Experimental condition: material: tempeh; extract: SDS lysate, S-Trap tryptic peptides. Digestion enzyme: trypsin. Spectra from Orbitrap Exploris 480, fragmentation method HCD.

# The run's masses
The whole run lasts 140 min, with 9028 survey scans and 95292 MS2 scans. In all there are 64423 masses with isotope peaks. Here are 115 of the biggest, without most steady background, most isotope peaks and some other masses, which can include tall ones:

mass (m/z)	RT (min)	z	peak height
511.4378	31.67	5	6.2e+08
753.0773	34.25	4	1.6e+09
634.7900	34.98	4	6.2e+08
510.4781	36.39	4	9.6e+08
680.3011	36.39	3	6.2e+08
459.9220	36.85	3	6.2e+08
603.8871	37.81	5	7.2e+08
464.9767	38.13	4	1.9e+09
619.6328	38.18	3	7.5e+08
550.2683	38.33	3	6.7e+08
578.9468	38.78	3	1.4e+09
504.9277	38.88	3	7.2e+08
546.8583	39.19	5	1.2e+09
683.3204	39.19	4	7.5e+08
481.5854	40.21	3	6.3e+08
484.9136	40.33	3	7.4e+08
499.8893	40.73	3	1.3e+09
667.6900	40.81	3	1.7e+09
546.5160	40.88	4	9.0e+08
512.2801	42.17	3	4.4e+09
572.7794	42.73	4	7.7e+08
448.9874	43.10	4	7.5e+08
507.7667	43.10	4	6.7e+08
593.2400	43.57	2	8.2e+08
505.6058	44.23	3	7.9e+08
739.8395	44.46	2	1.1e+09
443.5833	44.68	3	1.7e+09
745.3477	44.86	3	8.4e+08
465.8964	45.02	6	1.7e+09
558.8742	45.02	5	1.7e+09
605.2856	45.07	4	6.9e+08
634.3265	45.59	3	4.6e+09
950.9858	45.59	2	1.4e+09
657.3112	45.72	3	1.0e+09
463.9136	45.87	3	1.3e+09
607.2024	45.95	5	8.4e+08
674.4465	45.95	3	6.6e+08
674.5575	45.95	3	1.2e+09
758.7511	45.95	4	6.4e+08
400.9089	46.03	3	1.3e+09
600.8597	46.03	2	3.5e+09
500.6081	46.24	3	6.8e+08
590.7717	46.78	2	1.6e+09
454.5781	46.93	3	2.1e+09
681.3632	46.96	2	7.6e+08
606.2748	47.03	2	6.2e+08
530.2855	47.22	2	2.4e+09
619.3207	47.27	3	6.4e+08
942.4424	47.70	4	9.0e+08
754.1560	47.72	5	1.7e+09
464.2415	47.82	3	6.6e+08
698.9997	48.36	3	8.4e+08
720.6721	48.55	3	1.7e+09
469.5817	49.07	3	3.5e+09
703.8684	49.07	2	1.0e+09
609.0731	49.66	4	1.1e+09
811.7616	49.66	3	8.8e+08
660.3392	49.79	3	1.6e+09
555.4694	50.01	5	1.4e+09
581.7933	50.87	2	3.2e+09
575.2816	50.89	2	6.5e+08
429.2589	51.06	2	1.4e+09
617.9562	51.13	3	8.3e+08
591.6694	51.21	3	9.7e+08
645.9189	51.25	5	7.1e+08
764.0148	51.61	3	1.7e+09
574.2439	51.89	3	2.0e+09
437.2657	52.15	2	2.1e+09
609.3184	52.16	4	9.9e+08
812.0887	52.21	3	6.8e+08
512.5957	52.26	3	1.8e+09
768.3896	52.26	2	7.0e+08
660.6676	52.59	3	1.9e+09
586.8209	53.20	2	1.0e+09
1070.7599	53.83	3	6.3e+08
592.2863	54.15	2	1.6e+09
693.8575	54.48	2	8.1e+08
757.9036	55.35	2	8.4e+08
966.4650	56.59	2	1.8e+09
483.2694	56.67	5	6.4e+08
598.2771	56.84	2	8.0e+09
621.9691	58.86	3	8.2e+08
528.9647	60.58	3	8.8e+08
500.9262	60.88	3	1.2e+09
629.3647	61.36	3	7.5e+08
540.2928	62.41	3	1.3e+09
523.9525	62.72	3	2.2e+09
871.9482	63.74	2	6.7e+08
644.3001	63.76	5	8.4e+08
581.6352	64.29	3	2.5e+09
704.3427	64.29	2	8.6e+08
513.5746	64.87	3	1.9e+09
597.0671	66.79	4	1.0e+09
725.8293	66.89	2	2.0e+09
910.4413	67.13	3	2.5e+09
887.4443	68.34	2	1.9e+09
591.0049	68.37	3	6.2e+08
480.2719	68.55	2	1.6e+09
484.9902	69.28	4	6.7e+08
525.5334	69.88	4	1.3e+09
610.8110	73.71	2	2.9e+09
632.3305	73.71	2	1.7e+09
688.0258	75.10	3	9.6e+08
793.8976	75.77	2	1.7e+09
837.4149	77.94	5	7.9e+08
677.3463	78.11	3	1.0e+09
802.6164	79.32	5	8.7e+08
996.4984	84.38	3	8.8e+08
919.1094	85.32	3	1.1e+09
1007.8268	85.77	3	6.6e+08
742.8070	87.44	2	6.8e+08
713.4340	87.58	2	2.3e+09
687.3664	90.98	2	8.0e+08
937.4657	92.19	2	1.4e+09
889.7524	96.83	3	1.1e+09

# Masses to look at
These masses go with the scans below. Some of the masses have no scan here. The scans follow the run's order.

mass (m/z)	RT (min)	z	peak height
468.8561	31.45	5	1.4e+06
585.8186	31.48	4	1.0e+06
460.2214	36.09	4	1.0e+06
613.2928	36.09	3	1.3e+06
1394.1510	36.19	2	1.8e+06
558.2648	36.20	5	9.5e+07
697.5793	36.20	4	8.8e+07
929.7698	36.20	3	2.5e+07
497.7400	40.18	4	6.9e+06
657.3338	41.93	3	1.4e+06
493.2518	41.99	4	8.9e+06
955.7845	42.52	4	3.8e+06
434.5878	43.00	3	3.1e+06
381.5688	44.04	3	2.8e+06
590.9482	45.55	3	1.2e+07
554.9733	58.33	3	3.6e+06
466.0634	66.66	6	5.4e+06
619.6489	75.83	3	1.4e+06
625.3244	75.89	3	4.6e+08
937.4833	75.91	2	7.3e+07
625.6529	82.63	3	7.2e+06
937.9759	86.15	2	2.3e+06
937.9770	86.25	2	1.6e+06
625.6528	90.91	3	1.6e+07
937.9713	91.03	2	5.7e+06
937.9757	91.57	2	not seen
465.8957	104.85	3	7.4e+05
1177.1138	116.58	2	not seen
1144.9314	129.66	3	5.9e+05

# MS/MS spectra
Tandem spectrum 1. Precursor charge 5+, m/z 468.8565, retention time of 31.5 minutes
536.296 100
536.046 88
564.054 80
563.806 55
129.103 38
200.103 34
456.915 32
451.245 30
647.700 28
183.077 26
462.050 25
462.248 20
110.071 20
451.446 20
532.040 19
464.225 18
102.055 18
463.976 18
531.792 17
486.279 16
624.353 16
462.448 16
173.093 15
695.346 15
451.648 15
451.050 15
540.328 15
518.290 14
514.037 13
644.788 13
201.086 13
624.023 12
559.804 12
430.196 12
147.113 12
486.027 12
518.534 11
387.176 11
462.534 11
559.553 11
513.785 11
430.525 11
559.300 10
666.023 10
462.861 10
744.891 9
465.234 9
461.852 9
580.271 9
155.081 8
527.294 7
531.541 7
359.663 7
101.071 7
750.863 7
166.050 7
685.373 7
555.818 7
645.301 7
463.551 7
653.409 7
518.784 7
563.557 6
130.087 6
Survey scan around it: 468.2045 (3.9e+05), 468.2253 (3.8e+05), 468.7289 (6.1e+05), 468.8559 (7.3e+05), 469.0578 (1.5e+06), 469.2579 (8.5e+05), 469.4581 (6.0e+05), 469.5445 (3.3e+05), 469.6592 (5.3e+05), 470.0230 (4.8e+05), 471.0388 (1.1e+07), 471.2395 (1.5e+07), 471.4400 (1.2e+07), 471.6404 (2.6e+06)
ID: AQAEASKRPPGHGATEVLHQKK
Confidence in the match: 0.90
Peak identities:
y1 147.11
y4 540.33
y5 653.41
y10++ 555.82
y11++ 624.35
y17+++ 624.02
y18+++ 647.70
b2 200.10
b10++ 518.78
y1-H2O 129.10
y1-NH3 130.09
b2-NH3 183.08
imm. Q 101.07
imm. E 102.06
imm. H 110.07

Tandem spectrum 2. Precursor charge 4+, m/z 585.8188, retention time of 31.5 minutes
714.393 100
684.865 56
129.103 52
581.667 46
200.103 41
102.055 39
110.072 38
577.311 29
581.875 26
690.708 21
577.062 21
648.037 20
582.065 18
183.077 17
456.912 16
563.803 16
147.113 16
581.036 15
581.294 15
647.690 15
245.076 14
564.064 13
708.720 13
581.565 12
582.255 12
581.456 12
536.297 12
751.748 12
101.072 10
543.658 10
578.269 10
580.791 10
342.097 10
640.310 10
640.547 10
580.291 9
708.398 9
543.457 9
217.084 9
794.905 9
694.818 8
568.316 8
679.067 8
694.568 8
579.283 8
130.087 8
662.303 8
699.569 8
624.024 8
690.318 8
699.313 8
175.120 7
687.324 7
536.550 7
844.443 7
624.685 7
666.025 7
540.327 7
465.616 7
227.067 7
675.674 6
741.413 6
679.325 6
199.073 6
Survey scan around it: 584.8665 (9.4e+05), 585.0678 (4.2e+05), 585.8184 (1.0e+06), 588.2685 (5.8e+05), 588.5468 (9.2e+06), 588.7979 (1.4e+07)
Same neutral mass as scan 1, in a different charge state and at about the same time. The peaks in common include that scan's b2, y1, y4, y17+++ and y18+++.
ID: AQAEASKRPPGHGATEVLHQKK
Confidence in the match: 0.90
Peak identities:
y1 147.11
y4 540.33
y17+++ 624.02
y18+++ 647.69
y19+++ 690.71
y20+++ 714.39
b2 200.10
b16++ 794.91
b17++ 844.44
y1-H2O 129.10
y1-NH3 130.09
b2-NH3 183.08
precursor-NH3++++ 581.57
imm. Q 101.07
imm. E 102.06
imm. H 110.07

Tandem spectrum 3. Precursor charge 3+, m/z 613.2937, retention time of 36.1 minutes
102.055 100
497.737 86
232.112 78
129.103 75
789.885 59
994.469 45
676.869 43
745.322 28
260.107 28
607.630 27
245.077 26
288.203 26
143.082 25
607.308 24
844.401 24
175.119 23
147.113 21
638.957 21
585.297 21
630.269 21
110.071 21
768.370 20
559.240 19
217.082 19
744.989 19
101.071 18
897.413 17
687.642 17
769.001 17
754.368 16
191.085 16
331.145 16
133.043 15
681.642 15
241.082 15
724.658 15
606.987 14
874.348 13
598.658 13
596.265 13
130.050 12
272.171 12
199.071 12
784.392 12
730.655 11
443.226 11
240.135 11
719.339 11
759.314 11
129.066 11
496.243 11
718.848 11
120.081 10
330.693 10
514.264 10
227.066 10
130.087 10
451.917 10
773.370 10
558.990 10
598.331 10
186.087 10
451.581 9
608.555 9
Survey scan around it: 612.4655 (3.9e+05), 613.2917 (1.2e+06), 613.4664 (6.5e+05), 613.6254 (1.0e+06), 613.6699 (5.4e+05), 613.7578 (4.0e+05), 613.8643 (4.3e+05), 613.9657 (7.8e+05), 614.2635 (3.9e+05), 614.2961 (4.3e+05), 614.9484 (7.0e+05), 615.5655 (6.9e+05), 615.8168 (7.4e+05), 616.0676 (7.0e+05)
ID: C[Carbamidomethyl]VAAKGEGAPEC[Carbamidomethyl]DKFAK
Confidence in the match: 0.99
Peak identities:
y1 147.11
y6 768.37
y7 897.41
y8 994.47
y8++ 497.74
y13++ 718.85
y14++ 754.37
y15++ 789.89
b2 260.11
b3 331.15
b8 773.37
b9 844.40
y1-H2O 129.10
y1-NH3 130.09
a1 133.04
a2 232.11
imm. E 102.06
imm. F 120.08

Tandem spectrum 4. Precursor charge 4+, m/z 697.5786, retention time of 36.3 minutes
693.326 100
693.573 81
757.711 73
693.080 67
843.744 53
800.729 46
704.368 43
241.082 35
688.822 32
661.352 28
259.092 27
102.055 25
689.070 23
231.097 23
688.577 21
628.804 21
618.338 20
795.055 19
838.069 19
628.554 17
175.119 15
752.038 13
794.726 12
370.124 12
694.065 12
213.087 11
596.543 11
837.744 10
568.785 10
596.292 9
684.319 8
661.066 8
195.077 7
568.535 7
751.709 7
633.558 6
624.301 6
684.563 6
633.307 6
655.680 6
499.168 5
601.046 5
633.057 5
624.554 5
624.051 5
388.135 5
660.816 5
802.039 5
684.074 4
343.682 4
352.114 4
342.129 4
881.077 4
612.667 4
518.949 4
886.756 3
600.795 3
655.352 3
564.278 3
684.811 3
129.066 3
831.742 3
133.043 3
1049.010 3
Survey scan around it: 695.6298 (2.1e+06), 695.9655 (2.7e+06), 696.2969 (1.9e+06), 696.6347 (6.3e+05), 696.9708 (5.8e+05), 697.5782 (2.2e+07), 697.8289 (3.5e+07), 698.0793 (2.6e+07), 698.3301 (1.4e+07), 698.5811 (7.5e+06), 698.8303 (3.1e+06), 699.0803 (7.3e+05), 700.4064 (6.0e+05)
ID: EEEEC[Carbamidomethyl]EEGQIPRPRPQHPERER
Confidence in the match: 0.90
Peak identities:
y1 175.12
y5++ 343.68
y12+++ 518.95
y15+++ 618.34
y16+++ 661.35
y17+++ 704.37
y18+++ 757.71
y19+++ 800.73
y19++++ 600.80
y20+++ 843.74
y20++++ 633.06
y21+++ 886.76
b2 259.09
b3 388.14
b2-H2O 241.08
b3-H2O 370.12
b4-H2O 499.17
a1 102.06
a2 231.10
precursor-H2O++++ 693.08
precursor-NH3++++ 693.33
imm. C(cam) 133.04
y19++++ M+1 601.05
y20++++ M+1 633.31
y20++++ M+2 633.56
precursor-NH3++++ M+1 693.57

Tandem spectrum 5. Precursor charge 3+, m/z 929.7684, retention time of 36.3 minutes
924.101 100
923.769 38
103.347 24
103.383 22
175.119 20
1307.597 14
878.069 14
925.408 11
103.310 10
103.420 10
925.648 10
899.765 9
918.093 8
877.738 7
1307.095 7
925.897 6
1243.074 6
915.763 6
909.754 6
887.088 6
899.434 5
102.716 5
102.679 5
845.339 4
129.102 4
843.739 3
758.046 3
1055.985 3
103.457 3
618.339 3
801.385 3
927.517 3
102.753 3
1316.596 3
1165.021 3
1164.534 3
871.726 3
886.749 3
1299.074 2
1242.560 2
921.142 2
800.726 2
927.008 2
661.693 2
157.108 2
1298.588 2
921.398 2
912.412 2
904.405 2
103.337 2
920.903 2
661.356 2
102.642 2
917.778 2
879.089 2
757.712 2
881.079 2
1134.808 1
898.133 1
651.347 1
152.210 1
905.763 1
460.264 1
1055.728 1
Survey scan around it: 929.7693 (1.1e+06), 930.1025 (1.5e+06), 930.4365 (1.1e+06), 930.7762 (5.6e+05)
The same neutral mass as scan 4, in a different charge state and at about the same time. Recurring here: that scan's y1, y19+++ and y20+++.
ID: EEEEC[Carbamidomethyl]EEGQIPRPRPQHPERER
Confidence in the match: 0.60
Peak identities:
y1 175.12
y3 460.26
y10++ 651.35
y15++ 927.01
y19+++ 800.73
y20+++ 843.74
b21++ 1307.10
y1-H2O 157.11
b21-NH3++ 1298.59
precursor-H2O+++ 923.77
precursor-NH3+++ 924.10
y15++ M+1 927.52
b21++ M+1 1307.60

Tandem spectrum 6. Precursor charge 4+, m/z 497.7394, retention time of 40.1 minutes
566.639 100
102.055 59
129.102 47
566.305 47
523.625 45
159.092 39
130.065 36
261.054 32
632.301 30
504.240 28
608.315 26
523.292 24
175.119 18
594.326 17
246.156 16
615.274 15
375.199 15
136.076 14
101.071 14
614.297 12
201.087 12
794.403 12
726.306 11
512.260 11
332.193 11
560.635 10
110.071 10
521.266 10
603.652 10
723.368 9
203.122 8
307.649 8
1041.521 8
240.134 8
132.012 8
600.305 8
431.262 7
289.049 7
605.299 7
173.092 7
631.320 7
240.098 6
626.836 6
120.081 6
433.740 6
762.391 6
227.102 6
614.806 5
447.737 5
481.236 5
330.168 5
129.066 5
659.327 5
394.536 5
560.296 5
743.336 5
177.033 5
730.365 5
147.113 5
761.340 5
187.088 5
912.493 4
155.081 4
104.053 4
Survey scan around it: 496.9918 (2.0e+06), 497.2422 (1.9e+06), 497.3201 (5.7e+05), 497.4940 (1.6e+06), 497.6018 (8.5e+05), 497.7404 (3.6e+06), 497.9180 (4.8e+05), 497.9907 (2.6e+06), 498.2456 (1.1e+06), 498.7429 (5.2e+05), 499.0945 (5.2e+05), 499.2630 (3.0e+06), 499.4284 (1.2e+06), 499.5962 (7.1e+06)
ID: EKGKSPEGVEWEQEEAR
Confidence in the match: 0.98
Peak identities:
y1 175.12
y2 246.16
y3 375.20
y4 504.24
y5 632.30
y6 761.34
b10 1041.52
b10++ 521.27
y5-NH3 615.27
y5-H2O++ 307.65
y6-H2O 743.34
b2-H2O 240.13
b9-H2O++ 447.74
b10-H2O++ 512.26
b11-H2O++ 605.30
a1 102.06
imm. Q 101.07
imm. W 159.09

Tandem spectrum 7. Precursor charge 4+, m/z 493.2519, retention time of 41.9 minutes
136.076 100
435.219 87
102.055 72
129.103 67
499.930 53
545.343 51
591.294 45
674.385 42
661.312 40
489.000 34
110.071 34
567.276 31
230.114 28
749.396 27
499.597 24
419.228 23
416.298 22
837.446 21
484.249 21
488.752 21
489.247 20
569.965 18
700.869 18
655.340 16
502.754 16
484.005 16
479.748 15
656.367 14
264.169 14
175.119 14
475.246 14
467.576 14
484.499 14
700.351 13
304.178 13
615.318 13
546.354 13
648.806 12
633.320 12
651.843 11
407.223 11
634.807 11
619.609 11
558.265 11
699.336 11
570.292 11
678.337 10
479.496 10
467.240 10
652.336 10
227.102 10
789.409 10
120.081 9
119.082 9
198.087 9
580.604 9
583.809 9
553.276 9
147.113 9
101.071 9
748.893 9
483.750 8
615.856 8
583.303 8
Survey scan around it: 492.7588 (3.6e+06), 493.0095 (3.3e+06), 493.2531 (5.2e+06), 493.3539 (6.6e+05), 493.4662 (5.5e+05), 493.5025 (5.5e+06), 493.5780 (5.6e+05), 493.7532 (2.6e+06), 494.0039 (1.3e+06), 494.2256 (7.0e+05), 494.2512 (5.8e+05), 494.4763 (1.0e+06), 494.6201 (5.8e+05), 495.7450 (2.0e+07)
ID: RFMPEKGSAEYEELRK
Confidence in the match: 0.99
Peak identities:
y1 147.11
y3 416.30
y4 545.34
y5 674.39
y6 837.45
y6++ 419.23
y7++ 483.75
y10++ 591.29
y11++ 655.34
b2 304.18
b3 435.22
b5 661.31
b6 789.41
b8++ 467.24
b9++ 502.75
b10++ 567.28
b11++ 648.81
y1-H2O 129.10
y4-H2O++ 264.17
y5-H2O 656.37
b10-H2O++ 558.27
a3 407.22
a5 633.32
precursor-H2O++++ 488.75
precursor-NH3++++ 489.00
int. PE 227.10
int. PEKGSA 570.29
imm. E 102.06
imm. F 120.08
imm. Y 136.08
precursor-NH3++++ M+1 489.25

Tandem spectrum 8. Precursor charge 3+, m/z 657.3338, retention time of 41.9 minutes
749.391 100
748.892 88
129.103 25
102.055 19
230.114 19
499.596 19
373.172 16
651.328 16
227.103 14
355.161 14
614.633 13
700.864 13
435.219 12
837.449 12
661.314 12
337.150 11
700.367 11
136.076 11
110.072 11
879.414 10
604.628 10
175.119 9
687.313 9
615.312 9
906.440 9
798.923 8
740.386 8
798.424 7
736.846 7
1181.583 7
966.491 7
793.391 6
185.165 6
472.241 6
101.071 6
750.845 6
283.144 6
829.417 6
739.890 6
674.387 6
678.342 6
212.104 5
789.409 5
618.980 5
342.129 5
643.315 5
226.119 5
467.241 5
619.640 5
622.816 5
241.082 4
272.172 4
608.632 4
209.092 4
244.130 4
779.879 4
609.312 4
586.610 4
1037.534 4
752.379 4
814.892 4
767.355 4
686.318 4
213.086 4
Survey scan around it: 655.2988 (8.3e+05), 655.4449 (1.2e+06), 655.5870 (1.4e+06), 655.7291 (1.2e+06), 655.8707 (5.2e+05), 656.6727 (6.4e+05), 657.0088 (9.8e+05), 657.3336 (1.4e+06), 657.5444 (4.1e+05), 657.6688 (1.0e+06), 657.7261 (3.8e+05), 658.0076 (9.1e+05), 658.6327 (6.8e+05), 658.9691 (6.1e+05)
Same neutral mass as scan 7, in a different charge state and at about the same time. Recurring here: that scan's b3, b5, b6, b8++, y5 and y6.
ID: RFMPEKGSAEYEELRK
Confidence in the match: 0.90
Peak identities:
y5 674.39
y6 837.45
y7 966.49
y8 1037.53
y10 1181.58
b3 435.22
b5 661.31
b6 789.41
b8++ 467.24
y1-H2O 129.10
precursor-H2O+++ 651.33
imm. E 102.06
imm. Y 136.08

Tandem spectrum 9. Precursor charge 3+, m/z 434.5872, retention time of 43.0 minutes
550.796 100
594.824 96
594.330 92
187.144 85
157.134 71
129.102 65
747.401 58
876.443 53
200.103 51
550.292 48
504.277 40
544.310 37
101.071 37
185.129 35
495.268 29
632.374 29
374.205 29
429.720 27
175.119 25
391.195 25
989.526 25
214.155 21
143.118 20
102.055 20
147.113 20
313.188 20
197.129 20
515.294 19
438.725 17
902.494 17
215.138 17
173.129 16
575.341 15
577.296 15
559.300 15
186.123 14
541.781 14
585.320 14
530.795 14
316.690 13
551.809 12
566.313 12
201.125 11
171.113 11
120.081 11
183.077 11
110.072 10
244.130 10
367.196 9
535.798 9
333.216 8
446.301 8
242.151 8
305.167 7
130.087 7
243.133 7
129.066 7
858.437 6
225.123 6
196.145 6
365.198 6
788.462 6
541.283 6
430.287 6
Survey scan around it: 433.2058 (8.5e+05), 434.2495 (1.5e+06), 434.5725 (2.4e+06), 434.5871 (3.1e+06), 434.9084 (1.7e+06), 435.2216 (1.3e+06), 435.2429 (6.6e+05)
ID: TIGKNNVEISVK
Confidence in the match: 0.99
Peak identities:
y1 147.11
y3 333.22
y4 446.30
y5 575.34
y7 788.46
y8 902.49
y10++ 544.31
b2 215.14
y1-H2O 129.10
y1-NH3 130.09
y10-NH3++ 535.80
b2-H2O 197.13
a2 187.14
imm. E 102.06
Probably mixed in: LAQIENKLSER, 3+, precursor 434.25. Ions: y1 175.12, b2 185.13, b3 313.19, y3 391.20, y4 504.28, y5 632.37

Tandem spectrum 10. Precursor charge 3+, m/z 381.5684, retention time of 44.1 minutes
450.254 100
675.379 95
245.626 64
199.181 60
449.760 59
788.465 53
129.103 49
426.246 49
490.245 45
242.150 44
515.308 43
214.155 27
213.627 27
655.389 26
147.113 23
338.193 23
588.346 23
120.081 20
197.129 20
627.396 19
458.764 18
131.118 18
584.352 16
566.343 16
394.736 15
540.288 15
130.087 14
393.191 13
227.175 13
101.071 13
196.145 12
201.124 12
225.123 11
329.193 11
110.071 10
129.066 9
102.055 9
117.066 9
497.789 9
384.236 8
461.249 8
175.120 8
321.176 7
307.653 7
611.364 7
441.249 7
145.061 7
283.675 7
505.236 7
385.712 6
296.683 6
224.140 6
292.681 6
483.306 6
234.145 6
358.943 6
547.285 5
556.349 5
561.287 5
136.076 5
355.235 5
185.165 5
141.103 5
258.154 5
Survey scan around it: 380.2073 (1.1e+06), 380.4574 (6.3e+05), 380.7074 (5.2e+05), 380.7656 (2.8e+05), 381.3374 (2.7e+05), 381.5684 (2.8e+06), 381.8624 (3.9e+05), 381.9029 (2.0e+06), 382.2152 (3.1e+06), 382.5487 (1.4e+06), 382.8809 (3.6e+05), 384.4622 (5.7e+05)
ID: ILQISGERVK
Confidence in the match: 0.99
Peak identities:
y1 147.11
y5 588.35
y6 675.38
y6++ 338.19
y7 788.47
y7++ 394.74
y8++ 458.76
y9++ 515.31
b2 227.18
b3 355.24
y1-H2O 129.10
y1-NH3 130.09
y8-H2O++ 449.76
y8-NH3++ 450.25
a2 199.18
int. SG-CO 117.07
int. SG 145.06
int. IS 201.12
int. LQ-CO 214.16
int. LQ 242.15
imm. Q 101.07
imm. E 102.06
Probably mixed in: GGLRVTAPAM[Oxidation]R, 3+, precursor 382.21. Ions: y1 175.12, b4 384.24, y3 393.19, b5 483.31, y4 490.25, y5 561.29, b6 584.35, b7 655.39

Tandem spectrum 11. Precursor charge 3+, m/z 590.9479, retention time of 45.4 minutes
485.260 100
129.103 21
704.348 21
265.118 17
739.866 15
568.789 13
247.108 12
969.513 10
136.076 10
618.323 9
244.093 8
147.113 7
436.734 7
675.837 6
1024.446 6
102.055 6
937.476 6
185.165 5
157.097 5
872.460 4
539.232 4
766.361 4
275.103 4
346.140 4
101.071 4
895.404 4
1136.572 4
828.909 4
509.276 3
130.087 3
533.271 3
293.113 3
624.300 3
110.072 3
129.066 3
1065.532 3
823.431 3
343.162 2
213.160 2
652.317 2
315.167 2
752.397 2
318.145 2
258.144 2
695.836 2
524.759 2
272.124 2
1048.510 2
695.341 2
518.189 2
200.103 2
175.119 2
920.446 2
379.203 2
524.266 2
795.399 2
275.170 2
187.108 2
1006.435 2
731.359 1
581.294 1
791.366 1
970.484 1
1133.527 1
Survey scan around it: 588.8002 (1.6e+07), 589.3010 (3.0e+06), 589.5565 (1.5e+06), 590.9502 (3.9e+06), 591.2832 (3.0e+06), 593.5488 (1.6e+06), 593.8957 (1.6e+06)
ID: EYAGDVAQNAKDYAQK
Confidence in the match: 0.99
Peak identities:
y1 147.11
y2 275.17
y4 509.28
y5 624.30
y6 752.40
y7 823.43
y8 937.48
y9 1065.53
y9++ 533.27
y10 1136.57
y10++ 568.79
y11++ 618.32
y12++ 675.84
y13++ 704.35
y14++ 739.87
b2 293.11
y1-H2O 129.10
y1-NH3 130.09
y2-NH3 258.14
y8-NH3 920.45
y9-NH3 1048.51
y9-H2O++ 524.27
y9-NH3++ 524.76
y13-H2O++ 695.34
y13-NH3++ 695.84
y14-NH3++ 731.36
b2-H2O 275.10
b3-H2O 346.14
b5-H2O 518.19
a1 102.06
a2 265.12
int. AG 129.07
int. AQ 200.10
int. AGD 244.09
int. GDV 272.12
int. AKD 315.17
int. AGDV 343.16
imm. Q 101.07
imm. Y 136.08

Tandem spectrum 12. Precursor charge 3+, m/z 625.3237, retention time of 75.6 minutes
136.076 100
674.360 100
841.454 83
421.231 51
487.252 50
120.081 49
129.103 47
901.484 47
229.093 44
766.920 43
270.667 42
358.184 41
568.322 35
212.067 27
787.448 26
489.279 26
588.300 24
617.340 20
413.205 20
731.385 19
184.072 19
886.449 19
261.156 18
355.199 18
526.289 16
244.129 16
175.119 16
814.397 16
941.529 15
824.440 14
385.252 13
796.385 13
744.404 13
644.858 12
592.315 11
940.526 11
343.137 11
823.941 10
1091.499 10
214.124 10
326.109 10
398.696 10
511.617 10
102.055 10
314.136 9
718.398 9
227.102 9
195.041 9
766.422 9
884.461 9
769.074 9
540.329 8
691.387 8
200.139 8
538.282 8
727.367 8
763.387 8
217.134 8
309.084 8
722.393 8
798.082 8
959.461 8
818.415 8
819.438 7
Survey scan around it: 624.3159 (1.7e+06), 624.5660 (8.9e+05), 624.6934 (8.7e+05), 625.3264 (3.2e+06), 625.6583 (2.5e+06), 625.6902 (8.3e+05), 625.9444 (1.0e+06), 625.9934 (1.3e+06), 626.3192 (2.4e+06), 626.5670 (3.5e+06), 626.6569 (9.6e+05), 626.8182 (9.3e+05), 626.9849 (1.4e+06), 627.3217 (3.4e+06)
ID: NNNPFSFLVPPKESQR
Confidence in the match: 0.90
Peak identities:
y1 175.12
y6 744.40
y7 841.45
y7++ 421.23
y8 940.53
y13++ 766.42
b2 229.09
b3 343.14
b2-NH3 212.07
b3-NH3 326.11
int. PKE 355.20
int. PFSFL 592.32
int. PFSFLV 691.39
imm. E 102.06
imm. F 120.08

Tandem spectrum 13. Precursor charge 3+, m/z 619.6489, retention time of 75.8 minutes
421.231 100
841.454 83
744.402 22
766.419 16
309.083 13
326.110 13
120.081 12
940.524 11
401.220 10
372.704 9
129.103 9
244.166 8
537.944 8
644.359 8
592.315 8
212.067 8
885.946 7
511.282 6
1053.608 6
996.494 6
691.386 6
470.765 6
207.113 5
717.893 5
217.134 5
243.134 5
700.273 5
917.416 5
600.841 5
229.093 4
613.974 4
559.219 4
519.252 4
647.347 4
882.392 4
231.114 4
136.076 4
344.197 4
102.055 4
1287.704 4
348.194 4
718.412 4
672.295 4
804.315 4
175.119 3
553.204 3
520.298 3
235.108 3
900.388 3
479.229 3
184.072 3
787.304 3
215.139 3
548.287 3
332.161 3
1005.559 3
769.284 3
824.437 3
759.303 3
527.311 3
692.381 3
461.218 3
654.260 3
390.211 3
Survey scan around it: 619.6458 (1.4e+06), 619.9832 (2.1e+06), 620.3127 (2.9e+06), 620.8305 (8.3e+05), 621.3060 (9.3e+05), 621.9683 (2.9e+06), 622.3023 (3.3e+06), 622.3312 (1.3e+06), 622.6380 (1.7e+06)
Relative to scan 12, this peptide measures about 17.02 Da lighter. The peaks in common include scan 12's b2, y1, y6, y7, y7++, y8 and y13++. Shifted by that mass: scan 12's b3 to 326.11.
ID: NNN[Ammonia-loss]PFSFLVPPKESQR
Confidence in the match: 0.70
Peak identities:
y1 175.12
y3 390.21
y4 519.25
y5 647.35
y6 744.40
y6++ 372.70
y7 841.45
y7++ 421.23
y8 940.52
y8++ 470.77
y9 1053.61
y9++ 527.31
y10++ 600.84
y11 1287.70
y11++ 644.36
y12++ 717.89
y13++ 766.42
y13+++ 511.28
b2 229.09
b3 326.11
b8 917.42
b2-NH3 212.07
b3-NH3 309.08
b5-NH3 553.20
b7-NH3 787.30
b8-NH3 900.39
precursor-NH3+++ 613.97
int. FS-CO 207.11
int. FS 235.11
int. PFS 332.16
int. SFL 348.19
int. PFSF 479.23
int. PFSFL 592.32
int. PFSFLV 691.39
imm. E 102.06
imm. F 120.08

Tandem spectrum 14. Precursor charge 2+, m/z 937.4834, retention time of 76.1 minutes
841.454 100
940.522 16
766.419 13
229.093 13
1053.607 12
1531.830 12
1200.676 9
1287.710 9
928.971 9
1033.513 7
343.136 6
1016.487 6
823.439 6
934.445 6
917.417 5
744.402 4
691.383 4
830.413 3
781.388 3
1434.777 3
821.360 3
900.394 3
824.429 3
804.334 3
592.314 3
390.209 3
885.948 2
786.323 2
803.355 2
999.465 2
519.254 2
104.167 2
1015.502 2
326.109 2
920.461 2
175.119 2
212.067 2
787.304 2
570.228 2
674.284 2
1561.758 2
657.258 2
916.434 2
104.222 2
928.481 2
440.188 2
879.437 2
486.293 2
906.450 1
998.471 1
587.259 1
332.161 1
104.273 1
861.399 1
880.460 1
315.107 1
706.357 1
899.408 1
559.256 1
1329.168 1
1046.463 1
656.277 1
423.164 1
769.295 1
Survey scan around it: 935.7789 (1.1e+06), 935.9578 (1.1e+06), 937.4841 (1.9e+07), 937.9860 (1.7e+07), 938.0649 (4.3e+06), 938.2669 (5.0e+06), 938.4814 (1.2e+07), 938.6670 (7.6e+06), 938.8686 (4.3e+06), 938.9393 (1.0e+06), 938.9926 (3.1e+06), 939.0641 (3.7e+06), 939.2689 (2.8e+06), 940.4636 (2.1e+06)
The same neutral mass as scan 12, at another charge and at about the same time. Shared peaks include scan 12's b2, b3, y1, y6, y7, y8 and y13++.
ID: NNNPFSFLVPPKESQR
Confidence in the match: 0.99
Peak identities:
y1 175.12
y3 390.21
y4 519.25
y6 744.40
y7 841.45
y8 940.52
y9 1053.61
y10 1200.68
y11 1287.71
y12 1434.78
y13 1531.83
y13++ 766.42
y14++ 823.44
y15++ 880.46
b2 229.09
b3 343.14
b4 440.19
b5 587.26
b6 674.28
b7 821.36
b8 934.45
b9 1033.51
y7-NH3 824.43
b2-NH3 212.07
b3-NH3 326.11
b4-NH3 423.16
b5-NH3 570.23
b6-H2O 656.28
b6-NH3 657.26
b7-H2O 803.36
b7-NH3 804.33
b8-H2O 916.43
b8-NH3 917.42
b9-H2O 1015.50
b9-NH3 1016.49
a8 906.45
precursor-H2O++ 928.48
precursor-NH3++ 928.97
int. PFS 332.16
int. PFSFL 592.31
int. PFSFLV 691.38

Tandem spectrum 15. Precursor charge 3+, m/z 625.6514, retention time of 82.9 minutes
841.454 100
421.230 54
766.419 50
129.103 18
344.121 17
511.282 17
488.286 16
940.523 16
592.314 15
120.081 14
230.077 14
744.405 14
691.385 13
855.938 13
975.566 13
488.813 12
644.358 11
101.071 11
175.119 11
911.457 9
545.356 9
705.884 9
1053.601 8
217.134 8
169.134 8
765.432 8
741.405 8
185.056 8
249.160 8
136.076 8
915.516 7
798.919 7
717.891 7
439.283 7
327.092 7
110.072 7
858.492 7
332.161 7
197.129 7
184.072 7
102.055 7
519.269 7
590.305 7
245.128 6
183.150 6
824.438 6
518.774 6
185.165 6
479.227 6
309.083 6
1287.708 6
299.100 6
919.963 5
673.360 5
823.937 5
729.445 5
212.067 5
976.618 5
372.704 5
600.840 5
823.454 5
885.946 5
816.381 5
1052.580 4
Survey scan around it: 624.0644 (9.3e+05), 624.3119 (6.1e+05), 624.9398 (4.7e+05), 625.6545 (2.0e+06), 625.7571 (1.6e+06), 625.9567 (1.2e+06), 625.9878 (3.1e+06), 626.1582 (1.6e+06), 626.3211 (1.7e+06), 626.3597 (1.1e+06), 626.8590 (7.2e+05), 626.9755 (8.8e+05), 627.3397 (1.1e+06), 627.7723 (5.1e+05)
Relative to scan 14, the neutral mass is about 0.98 Da heavier. Shared peaks include scan 14's y1, y6, y7, y8, y9, y11 and y13++. Shifted by that mass: scan 14's b2 to 230.08, b3 to 344.12.
ID: N[Deamidated]NNPFSFLVPPKESQR
Confidence in the match: 0.50
Runners-up: NN[Deamidated]NPFSFLVPPKESQR (prob. 0.30); NNN[Deamidated]PFSFLVPPKESQR (prob. 0.15)
Peak identities, taking the likeliest candidate:
y1 175.12
y6 744.41
y6++ 372.70
y7 841.45
y7++ 421.23
y8 940.52
y9 1053.60
y10++ 600.84
y11 1287.71
y11++ 644.36
y12++ 717.89
y13++ 766.42
y13+++ 511.28
b2 230.08
b3 344.12
b2-H2O 212.07
b3-NH3 327.09
int. VP-CO 169.13
int. VP 197.13
int. PF-CO 217.13
int. PF 245.13
int. PFS 332.16
int. PFSF 479.23
int. PFSFL 592.31
int. PFSFLV 691.39
imm. Q 101.07
imm. E 102.06
imm. F 120.08

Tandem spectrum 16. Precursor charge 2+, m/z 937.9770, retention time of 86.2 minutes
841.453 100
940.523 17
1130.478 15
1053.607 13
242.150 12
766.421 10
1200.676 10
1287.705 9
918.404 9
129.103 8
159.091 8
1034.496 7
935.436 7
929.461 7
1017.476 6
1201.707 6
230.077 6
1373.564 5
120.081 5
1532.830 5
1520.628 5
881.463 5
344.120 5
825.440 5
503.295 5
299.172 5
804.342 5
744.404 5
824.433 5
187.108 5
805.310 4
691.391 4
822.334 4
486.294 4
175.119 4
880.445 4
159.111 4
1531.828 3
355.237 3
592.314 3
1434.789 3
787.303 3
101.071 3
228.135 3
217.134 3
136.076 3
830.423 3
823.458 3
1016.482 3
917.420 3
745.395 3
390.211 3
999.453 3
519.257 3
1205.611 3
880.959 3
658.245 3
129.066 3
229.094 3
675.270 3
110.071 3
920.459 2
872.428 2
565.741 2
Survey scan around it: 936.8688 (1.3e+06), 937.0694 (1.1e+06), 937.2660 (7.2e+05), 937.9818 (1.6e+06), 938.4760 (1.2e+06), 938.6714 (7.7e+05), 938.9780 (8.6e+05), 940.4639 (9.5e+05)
Compared with scan 14, the neutral mass is about 0.99 Da heavier. Recurring here: scan 14's y7, y8, y9, y10, y11, y12, y13 and y13++. Moved by the same mass: that scan's b2 to 230.08, b3 to 344.12, b6 to 675.27, b7 to 822.33, b8 to 935.44.
ID: NN[Deamidated]NPFSFLVPPKESQR
Confidence in the match: 0.80
Runners-up: NNN[Deamidated]PFSFLVPPKESQR (prob. 0.10); N[Deamidated]NNPFSFLVPPKESQR (prob. 0.10)
Peak identities, taking the likeliest candidate:
y1 175.12
y3 390.21
y4 519.26
y6 744.40
y7 841.45
y8 940.52
y9 1053.61
y10 1200.68
y11 1287.71
y12 1434.79
y13 1531.83
y13++ 766.42
y15++ 880.96
b2 230.08
b3 344.12
b6 675.27
b7 822.33
b8 935.44
b9 1034.50
y7-NH3 824.43
b6-NH3 658.25
b7-H2O 804.34
b7-NH3 805.31
b8-H2O 917.42
b8-NH3 918.40
b9-H2O 1016.48
b9-NH3 1017.48
precursor-NH3++ 929.46
int. PFSFL 592.31
imm. Q 101.07
imm. F 120.08
y7-NH3 M+1 825.44
y15++ M+1 881.46
y13 M+1 1532.83

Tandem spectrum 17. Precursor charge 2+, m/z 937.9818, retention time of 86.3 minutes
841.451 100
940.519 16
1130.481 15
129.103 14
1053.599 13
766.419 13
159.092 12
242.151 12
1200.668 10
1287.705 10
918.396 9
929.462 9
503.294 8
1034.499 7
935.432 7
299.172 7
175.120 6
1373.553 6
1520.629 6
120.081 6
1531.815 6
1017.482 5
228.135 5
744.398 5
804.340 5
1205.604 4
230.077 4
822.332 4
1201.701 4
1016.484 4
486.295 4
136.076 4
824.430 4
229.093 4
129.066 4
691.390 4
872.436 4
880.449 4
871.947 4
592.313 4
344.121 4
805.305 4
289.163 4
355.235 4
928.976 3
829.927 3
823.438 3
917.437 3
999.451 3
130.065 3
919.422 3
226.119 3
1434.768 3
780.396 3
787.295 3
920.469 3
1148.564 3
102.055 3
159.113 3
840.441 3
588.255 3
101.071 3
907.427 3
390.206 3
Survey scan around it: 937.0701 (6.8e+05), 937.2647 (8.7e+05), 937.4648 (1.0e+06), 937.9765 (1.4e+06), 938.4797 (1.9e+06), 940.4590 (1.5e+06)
Against scan 14, this peptide measures about 1.00 Da heavier. The peaks in common include that scan's y9, y10, y11, y12, y13, y13++, y14++ and y15++. Shifted by that mass: that scan's b8 to 935.43, b9 to 1034.50.
ID: N[Deamidated]NNPFSFLVPPKESQR
Confidence in the match: 0.65
Runners-up: NN[Deamidated]NPFSFLVPPKESQR (prob. 0.30)
Peak identities, taking the likeliest candidate:
y1 175.12
y3 390.21
y6 744.40
y7 841.45
y8 940.52
y9 1053.60
y10 1200.67
y11 1287.71
y12 1434.77
y13 1531.82
y13++ 766.42
y14++ 823.44
y15++ 880.45
b2 230.08
b3 344.12
b7 822.33
b8 935.43
b9 1034.50
y7-NH3 824.43
y15-NH3++ 871.95
b7-H2O 804.34
b7-NH3 805.31
b8-NH3 918.40
b9-H2O 1016.48
b9-NH3 1017.48
a8 907.43
precursor-H2O++ 928.98
precursor-NH3++ 929.46
int. NN 229.09
int. PFSFL 592.31
imm. Q 101.07
imm. E 102.06
imm. F 120.08

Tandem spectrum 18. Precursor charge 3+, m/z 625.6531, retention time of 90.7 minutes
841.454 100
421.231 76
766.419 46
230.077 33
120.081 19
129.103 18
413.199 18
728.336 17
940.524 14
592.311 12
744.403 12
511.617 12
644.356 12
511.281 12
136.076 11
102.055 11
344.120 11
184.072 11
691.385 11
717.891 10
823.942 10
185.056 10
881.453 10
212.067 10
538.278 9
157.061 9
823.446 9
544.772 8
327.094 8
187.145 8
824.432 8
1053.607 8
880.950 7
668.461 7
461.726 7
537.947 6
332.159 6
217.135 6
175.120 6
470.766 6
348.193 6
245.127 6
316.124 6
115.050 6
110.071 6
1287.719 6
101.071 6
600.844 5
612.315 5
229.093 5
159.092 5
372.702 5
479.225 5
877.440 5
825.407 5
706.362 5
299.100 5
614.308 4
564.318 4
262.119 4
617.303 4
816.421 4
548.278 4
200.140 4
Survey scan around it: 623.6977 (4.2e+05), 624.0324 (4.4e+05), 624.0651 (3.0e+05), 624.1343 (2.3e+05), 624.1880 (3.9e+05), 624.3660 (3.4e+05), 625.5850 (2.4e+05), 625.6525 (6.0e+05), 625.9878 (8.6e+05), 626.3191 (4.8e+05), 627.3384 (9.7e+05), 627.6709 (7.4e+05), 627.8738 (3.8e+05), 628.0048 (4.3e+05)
Relative to scan 14, this peptide measures about 0.99 Da heavier. The peaks in common include scan 14's b2, y1, y6, y7, y8, y9, y11 and y13++. Shifted by that mass, divided by the ion's charge: that scan's b3 to 344.12, y14++ to 823.94, y15++ to 880.95.
ID: NNN[Deamidated]PFSFLVPPKESQR
Confidence in the match: 0.75
Runners-up: NN[Deamidated]NPFSFLVPPKESQR (prob. 0.20); N[Deamidated]NNPFSFLVPPKESQR (prob. 0.05)
Peak identities, taking the likeliest candidate:
y1 175.12
y6 744.40
y6++ 372.70
y7 841.45
y7++ 421.23
y8 940.52
y8++ 470.77
y9 1053.61
y10++ 600.84
y11 1287.72
y11++ 644.36
y12++ 717.89
y13++ 766.42
y13+++ 511.28
y14++ 823.94
y15++ 880.95
b2 229.09
b3 344.12
y7-H2O 823.45
y7-NH3 824.43
b2-NH3 212.07
b3-NH3 327.09
a3 316.12
int. PF-CO 217.14
int. NN[Deamidated] 230.08
int. PF 245.13
int. PFS 332.16
int. SFL 348.19
int. PFSFL 592.31
int. PFSFLV 691.39
imm. Q 101.07
imm. E 102.06
imm. F 120.08
y13+++ M+1 511.62
y15++ M+1 881.45

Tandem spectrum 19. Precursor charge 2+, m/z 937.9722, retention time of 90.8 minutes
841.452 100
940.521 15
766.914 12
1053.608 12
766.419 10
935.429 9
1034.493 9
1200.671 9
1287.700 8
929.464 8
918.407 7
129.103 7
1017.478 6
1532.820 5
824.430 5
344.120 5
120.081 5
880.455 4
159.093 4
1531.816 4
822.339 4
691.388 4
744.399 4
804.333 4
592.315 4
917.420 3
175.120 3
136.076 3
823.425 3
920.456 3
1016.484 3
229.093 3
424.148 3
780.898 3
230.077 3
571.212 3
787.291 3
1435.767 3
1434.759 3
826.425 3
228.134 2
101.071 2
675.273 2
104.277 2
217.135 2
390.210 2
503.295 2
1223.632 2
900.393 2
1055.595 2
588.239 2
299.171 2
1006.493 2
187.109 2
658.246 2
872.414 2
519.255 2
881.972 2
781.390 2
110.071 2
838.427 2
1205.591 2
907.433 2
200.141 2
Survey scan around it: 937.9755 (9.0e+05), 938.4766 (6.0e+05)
Relative to scan 14, this peptide measures about 0.98 Da heavier. Recurring here: scan 14's y9, y10, y11, y12, y13, y13++, y14++ and y15++. Shifted by that mass: that scan's b2 to 230.08, b3 to 344.12, b5 to 588.24, b6 to 675.27, b7 to 822.34.
ID: N[Deamidated]NNPFSFLVPPKESQR
Confidence in the match: 0.50
Runners-up: NN[Deamidated]NPFSFLVPPKESQR (prob. 0.45)
Peak identities, taking the likeliest candidate:
y1 175.12
y3 390.21
y4 519.26
y6 744.40
y7 841.45
y8 940.52
y9 1053.61
y10 1200.67
y11 1287.70
y12 1434.76
y13 1531.82
y13++ 766.42
y14++ 823.43
y15++ 880.46
b2 230.08
b3 344.12
b5 588.24
b6 675.27
b7 822.34
b8 935.43
b9 1034.49
y7-NH3 824.43
y10-NH3++ 592.32
b4-NH3 424.15
b5-NH3 571.21
b6-NH3 658.25
b7-H2O 804.33
b8-H2O 917.42
b8-NH3 918.41
b9-H2O 1016.48
b9-NH3 1017.48
a8 907.43
a9 1006.49
precursor-NH3++ 929.46
int. NN 229.09
imm. Q 101.07
imm. F 120.08
y13++ M+1 766.91
y12 M+1 1435.77
y13 M+1 1532.82

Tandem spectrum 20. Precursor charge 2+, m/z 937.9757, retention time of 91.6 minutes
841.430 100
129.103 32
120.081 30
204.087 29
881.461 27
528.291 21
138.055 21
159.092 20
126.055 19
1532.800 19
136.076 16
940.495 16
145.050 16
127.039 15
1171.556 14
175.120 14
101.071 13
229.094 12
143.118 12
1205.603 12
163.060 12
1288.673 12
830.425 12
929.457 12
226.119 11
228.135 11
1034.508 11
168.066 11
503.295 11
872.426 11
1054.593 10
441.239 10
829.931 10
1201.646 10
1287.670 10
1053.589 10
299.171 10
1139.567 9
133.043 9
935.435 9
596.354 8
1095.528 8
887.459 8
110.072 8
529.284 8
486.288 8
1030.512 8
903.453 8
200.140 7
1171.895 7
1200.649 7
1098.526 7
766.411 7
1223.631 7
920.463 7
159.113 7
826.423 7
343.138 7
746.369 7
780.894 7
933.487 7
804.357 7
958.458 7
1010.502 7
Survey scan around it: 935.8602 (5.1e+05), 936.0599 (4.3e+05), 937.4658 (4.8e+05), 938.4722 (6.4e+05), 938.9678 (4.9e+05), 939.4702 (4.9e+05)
ID: NNNPFSFLVPPQESQR at M+1
Confidence in the match: 0.90
Peak identities:
y1 175.12
y7 841.43
y8 940.50
y9 1053.59
y10 1200.65
y11 1287.67
y13++ 766.41
b2 229.09
b3 343.14
imm. Q 101.07
imm. F 120.08
y9 M+1 1054.59
y10 M+1 1201.65
y11 M+1 1288.67

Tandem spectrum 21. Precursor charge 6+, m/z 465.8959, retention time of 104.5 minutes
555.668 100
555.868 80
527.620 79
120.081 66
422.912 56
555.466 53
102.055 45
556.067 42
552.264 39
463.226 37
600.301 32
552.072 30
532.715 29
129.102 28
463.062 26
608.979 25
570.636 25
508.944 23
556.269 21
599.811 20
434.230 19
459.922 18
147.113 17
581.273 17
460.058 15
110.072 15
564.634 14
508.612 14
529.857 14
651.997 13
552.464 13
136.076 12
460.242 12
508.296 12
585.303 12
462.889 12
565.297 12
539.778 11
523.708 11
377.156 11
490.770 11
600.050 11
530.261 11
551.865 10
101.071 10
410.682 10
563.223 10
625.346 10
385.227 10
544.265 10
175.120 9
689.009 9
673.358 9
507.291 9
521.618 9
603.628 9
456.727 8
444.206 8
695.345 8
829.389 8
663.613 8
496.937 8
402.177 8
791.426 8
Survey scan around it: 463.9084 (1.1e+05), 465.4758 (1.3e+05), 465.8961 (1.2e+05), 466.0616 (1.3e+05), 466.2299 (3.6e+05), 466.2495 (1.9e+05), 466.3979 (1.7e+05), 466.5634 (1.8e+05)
ID: not identified

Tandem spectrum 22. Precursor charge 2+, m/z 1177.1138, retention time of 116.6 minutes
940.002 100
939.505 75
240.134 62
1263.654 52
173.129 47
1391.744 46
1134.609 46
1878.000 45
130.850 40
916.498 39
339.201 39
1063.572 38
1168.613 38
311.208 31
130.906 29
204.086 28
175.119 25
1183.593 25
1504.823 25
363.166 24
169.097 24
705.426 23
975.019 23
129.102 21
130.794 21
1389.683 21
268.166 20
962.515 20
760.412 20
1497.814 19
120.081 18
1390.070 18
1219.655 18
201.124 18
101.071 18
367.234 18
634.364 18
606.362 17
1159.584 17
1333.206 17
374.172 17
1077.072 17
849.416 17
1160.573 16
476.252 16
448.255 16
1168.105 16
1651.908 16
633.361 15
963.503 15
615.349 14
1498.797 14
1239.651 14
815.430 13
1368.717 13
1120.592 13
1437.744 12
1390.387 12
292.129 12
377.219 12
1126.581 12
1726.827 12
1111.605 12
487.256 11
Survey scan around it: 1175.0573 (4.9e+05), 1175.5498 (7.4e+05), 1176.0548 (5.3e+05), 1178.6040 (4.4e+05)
ID: LSGFAPEFLKEAFGVNMQIVR
Confidence in the match: 0.90
Peak identities:
y1 175.12
y6 760.41
y8 916.50
y9 1063.57
y10 1134.61
y11 1263.65
y12 1391.74
y13 1504.82
y14 1651.91
y16 1878.00
y16++ 939.51
y17++ 975.02
y19++ 1077.07
y20++ 1120.59
b2 201.12
b5 476.25
b8 849.42
b9 962.52
b11 1219.66
b13 1437.74
b3-H2O 240.13
a2 173.13
a5 448.26
precursor-H2O++ 1168.11
precursor-NH3++ 1168.61
int. AP 169.10
int. SGF 292.13
int. SGFA 363.17
int. PEF 374.17
int. PEFL 487.26
int. PEFLK 615.35
imm. Q 101.07
imm. F 120.08
y16++ M+1 940.00

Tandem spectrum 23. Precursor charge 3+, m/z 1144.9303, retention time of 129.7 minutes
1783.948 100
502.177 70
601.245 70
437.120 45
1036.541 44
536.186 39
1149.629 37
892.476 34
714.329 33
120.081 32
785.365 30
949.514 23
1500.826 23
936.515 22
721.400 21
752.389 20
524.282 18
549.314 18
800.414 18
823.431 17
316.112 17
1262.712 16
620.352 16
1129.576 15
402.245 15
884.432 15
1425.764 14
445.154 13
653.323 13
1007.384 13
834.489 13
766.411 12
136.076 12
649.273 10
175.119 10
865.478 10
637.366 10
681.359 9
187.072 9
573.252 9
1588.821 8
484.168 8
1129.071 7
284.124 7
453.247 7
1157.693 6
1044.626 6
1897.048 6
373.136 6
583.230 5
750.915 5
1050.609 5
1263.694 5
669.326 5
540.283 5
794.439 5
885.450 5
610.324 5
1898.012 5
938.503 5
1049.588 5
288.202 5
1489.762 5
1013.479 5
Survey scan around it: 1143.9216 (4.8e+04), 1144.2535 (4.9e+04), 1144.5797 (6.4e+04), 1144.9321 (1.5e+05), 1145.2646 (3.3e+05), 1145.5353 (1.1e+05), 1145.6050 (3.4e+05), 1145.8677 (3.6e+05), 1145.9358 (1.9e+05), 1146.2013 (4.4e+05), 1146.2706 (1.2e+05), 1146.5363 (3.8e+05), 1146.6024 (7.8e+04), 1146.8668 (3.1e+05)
ID: [Acetyl]-SGEEGVIAVEPAAAAAAIPGEPMDIMTALQLVLR
Confidence in the match: 0.90
Peak identities:
y1 175.12
y2 288.20
y9 1044.63
y10 1157.69
y13 1500.83
y13++ 750.92
y16 1783.95
y16++ 892.48
y17 1897.05
b2 187.07
b3 316.11
b4 445.15
b5 502.18
b6 601.25
b7 714.33
b8 785.37
b9 884.43
b10 1013.48
b5-H2O 484.17
b6-H2O 583.23
a6 573.25
int. PGE 284.12
int. GEEG 373.14
int. PAAAAA 453.25

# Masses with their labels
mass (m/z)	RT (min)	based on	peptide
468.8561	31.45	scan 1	AQAEASKRPPGHGATEVLHQKK
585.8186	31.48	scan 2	AQAEASKRPPGHGATEVLHQKK
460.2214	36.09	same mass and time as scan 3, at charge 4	C[Carbamidomethyl]VAAKGEGAPEC[Carbamidomethyl]DKFAK
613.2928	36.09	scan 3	C[Carbamidomethyl]VAAKGEGAPEC[Carbamidomethyl]DKFAK
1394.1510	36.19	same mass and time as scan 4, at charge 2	EEEEC[Carbamidomethyl]EEGQIPRPRPQHPERER
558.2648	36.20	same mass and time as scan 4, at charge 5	EEEEC[Carbamidomethyl]EEGQIPRPRPQHPERER
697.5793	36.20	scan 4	EEEEC[Carbamidomethyl]EEGQIPRPRPQHPERER
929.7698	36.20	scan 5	EEEEC[Carbamidomethyl]EEGQIPRPRPQHPERER (uncertain)
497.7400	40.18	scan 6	EKGKSPEGVEWEQEEAR
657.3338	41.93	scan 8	RFMPEKGSAEYEELRK
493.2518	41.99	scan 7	RFMPEKGSAEYEELRK
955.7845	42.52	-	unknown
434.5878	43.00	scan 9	TIGKNNVEISVK
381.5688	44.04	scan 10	ILQISGERVK
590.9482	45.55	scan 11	EYAGDVAQNAKDYAQK
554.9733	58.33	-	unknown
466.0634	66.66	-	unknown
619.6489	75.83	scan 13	NNN[Ammonia-loss]PFSFLVPPKESQR (uncertain)
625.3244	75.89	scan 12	NNNPFSFLVPPKESQR
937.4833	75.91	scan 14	NNNPFSFLVPPKESQR
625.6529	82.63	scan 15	N[Deamidated]NNPFSFLVPPKESQR (site uncertain)
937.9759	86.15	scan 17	N[Deamidated]NNPFSFLVPPKESQR (site uncertain)
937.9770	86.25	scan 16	NN[Deamidated]NPFSFLVPPKESQR (site uncertain)
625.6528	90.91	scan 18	NNN[Deamidated]PFSFLVPPKESQR (site uncertain)
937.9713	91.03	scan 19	N[Deamidated]NNPFSFLVPPKESQR (site uncertain)
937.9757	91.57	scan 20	NNNPFSFLVPPQESQR at M+1
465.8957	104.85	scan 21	unknown
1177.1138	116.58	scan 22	LSGFAPEFLKEAFGVNMQIVR
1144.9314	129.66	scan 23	[Acetyl]-SGEEGVIAVEPAAAAAAIPGEPMDIMTALQLVLR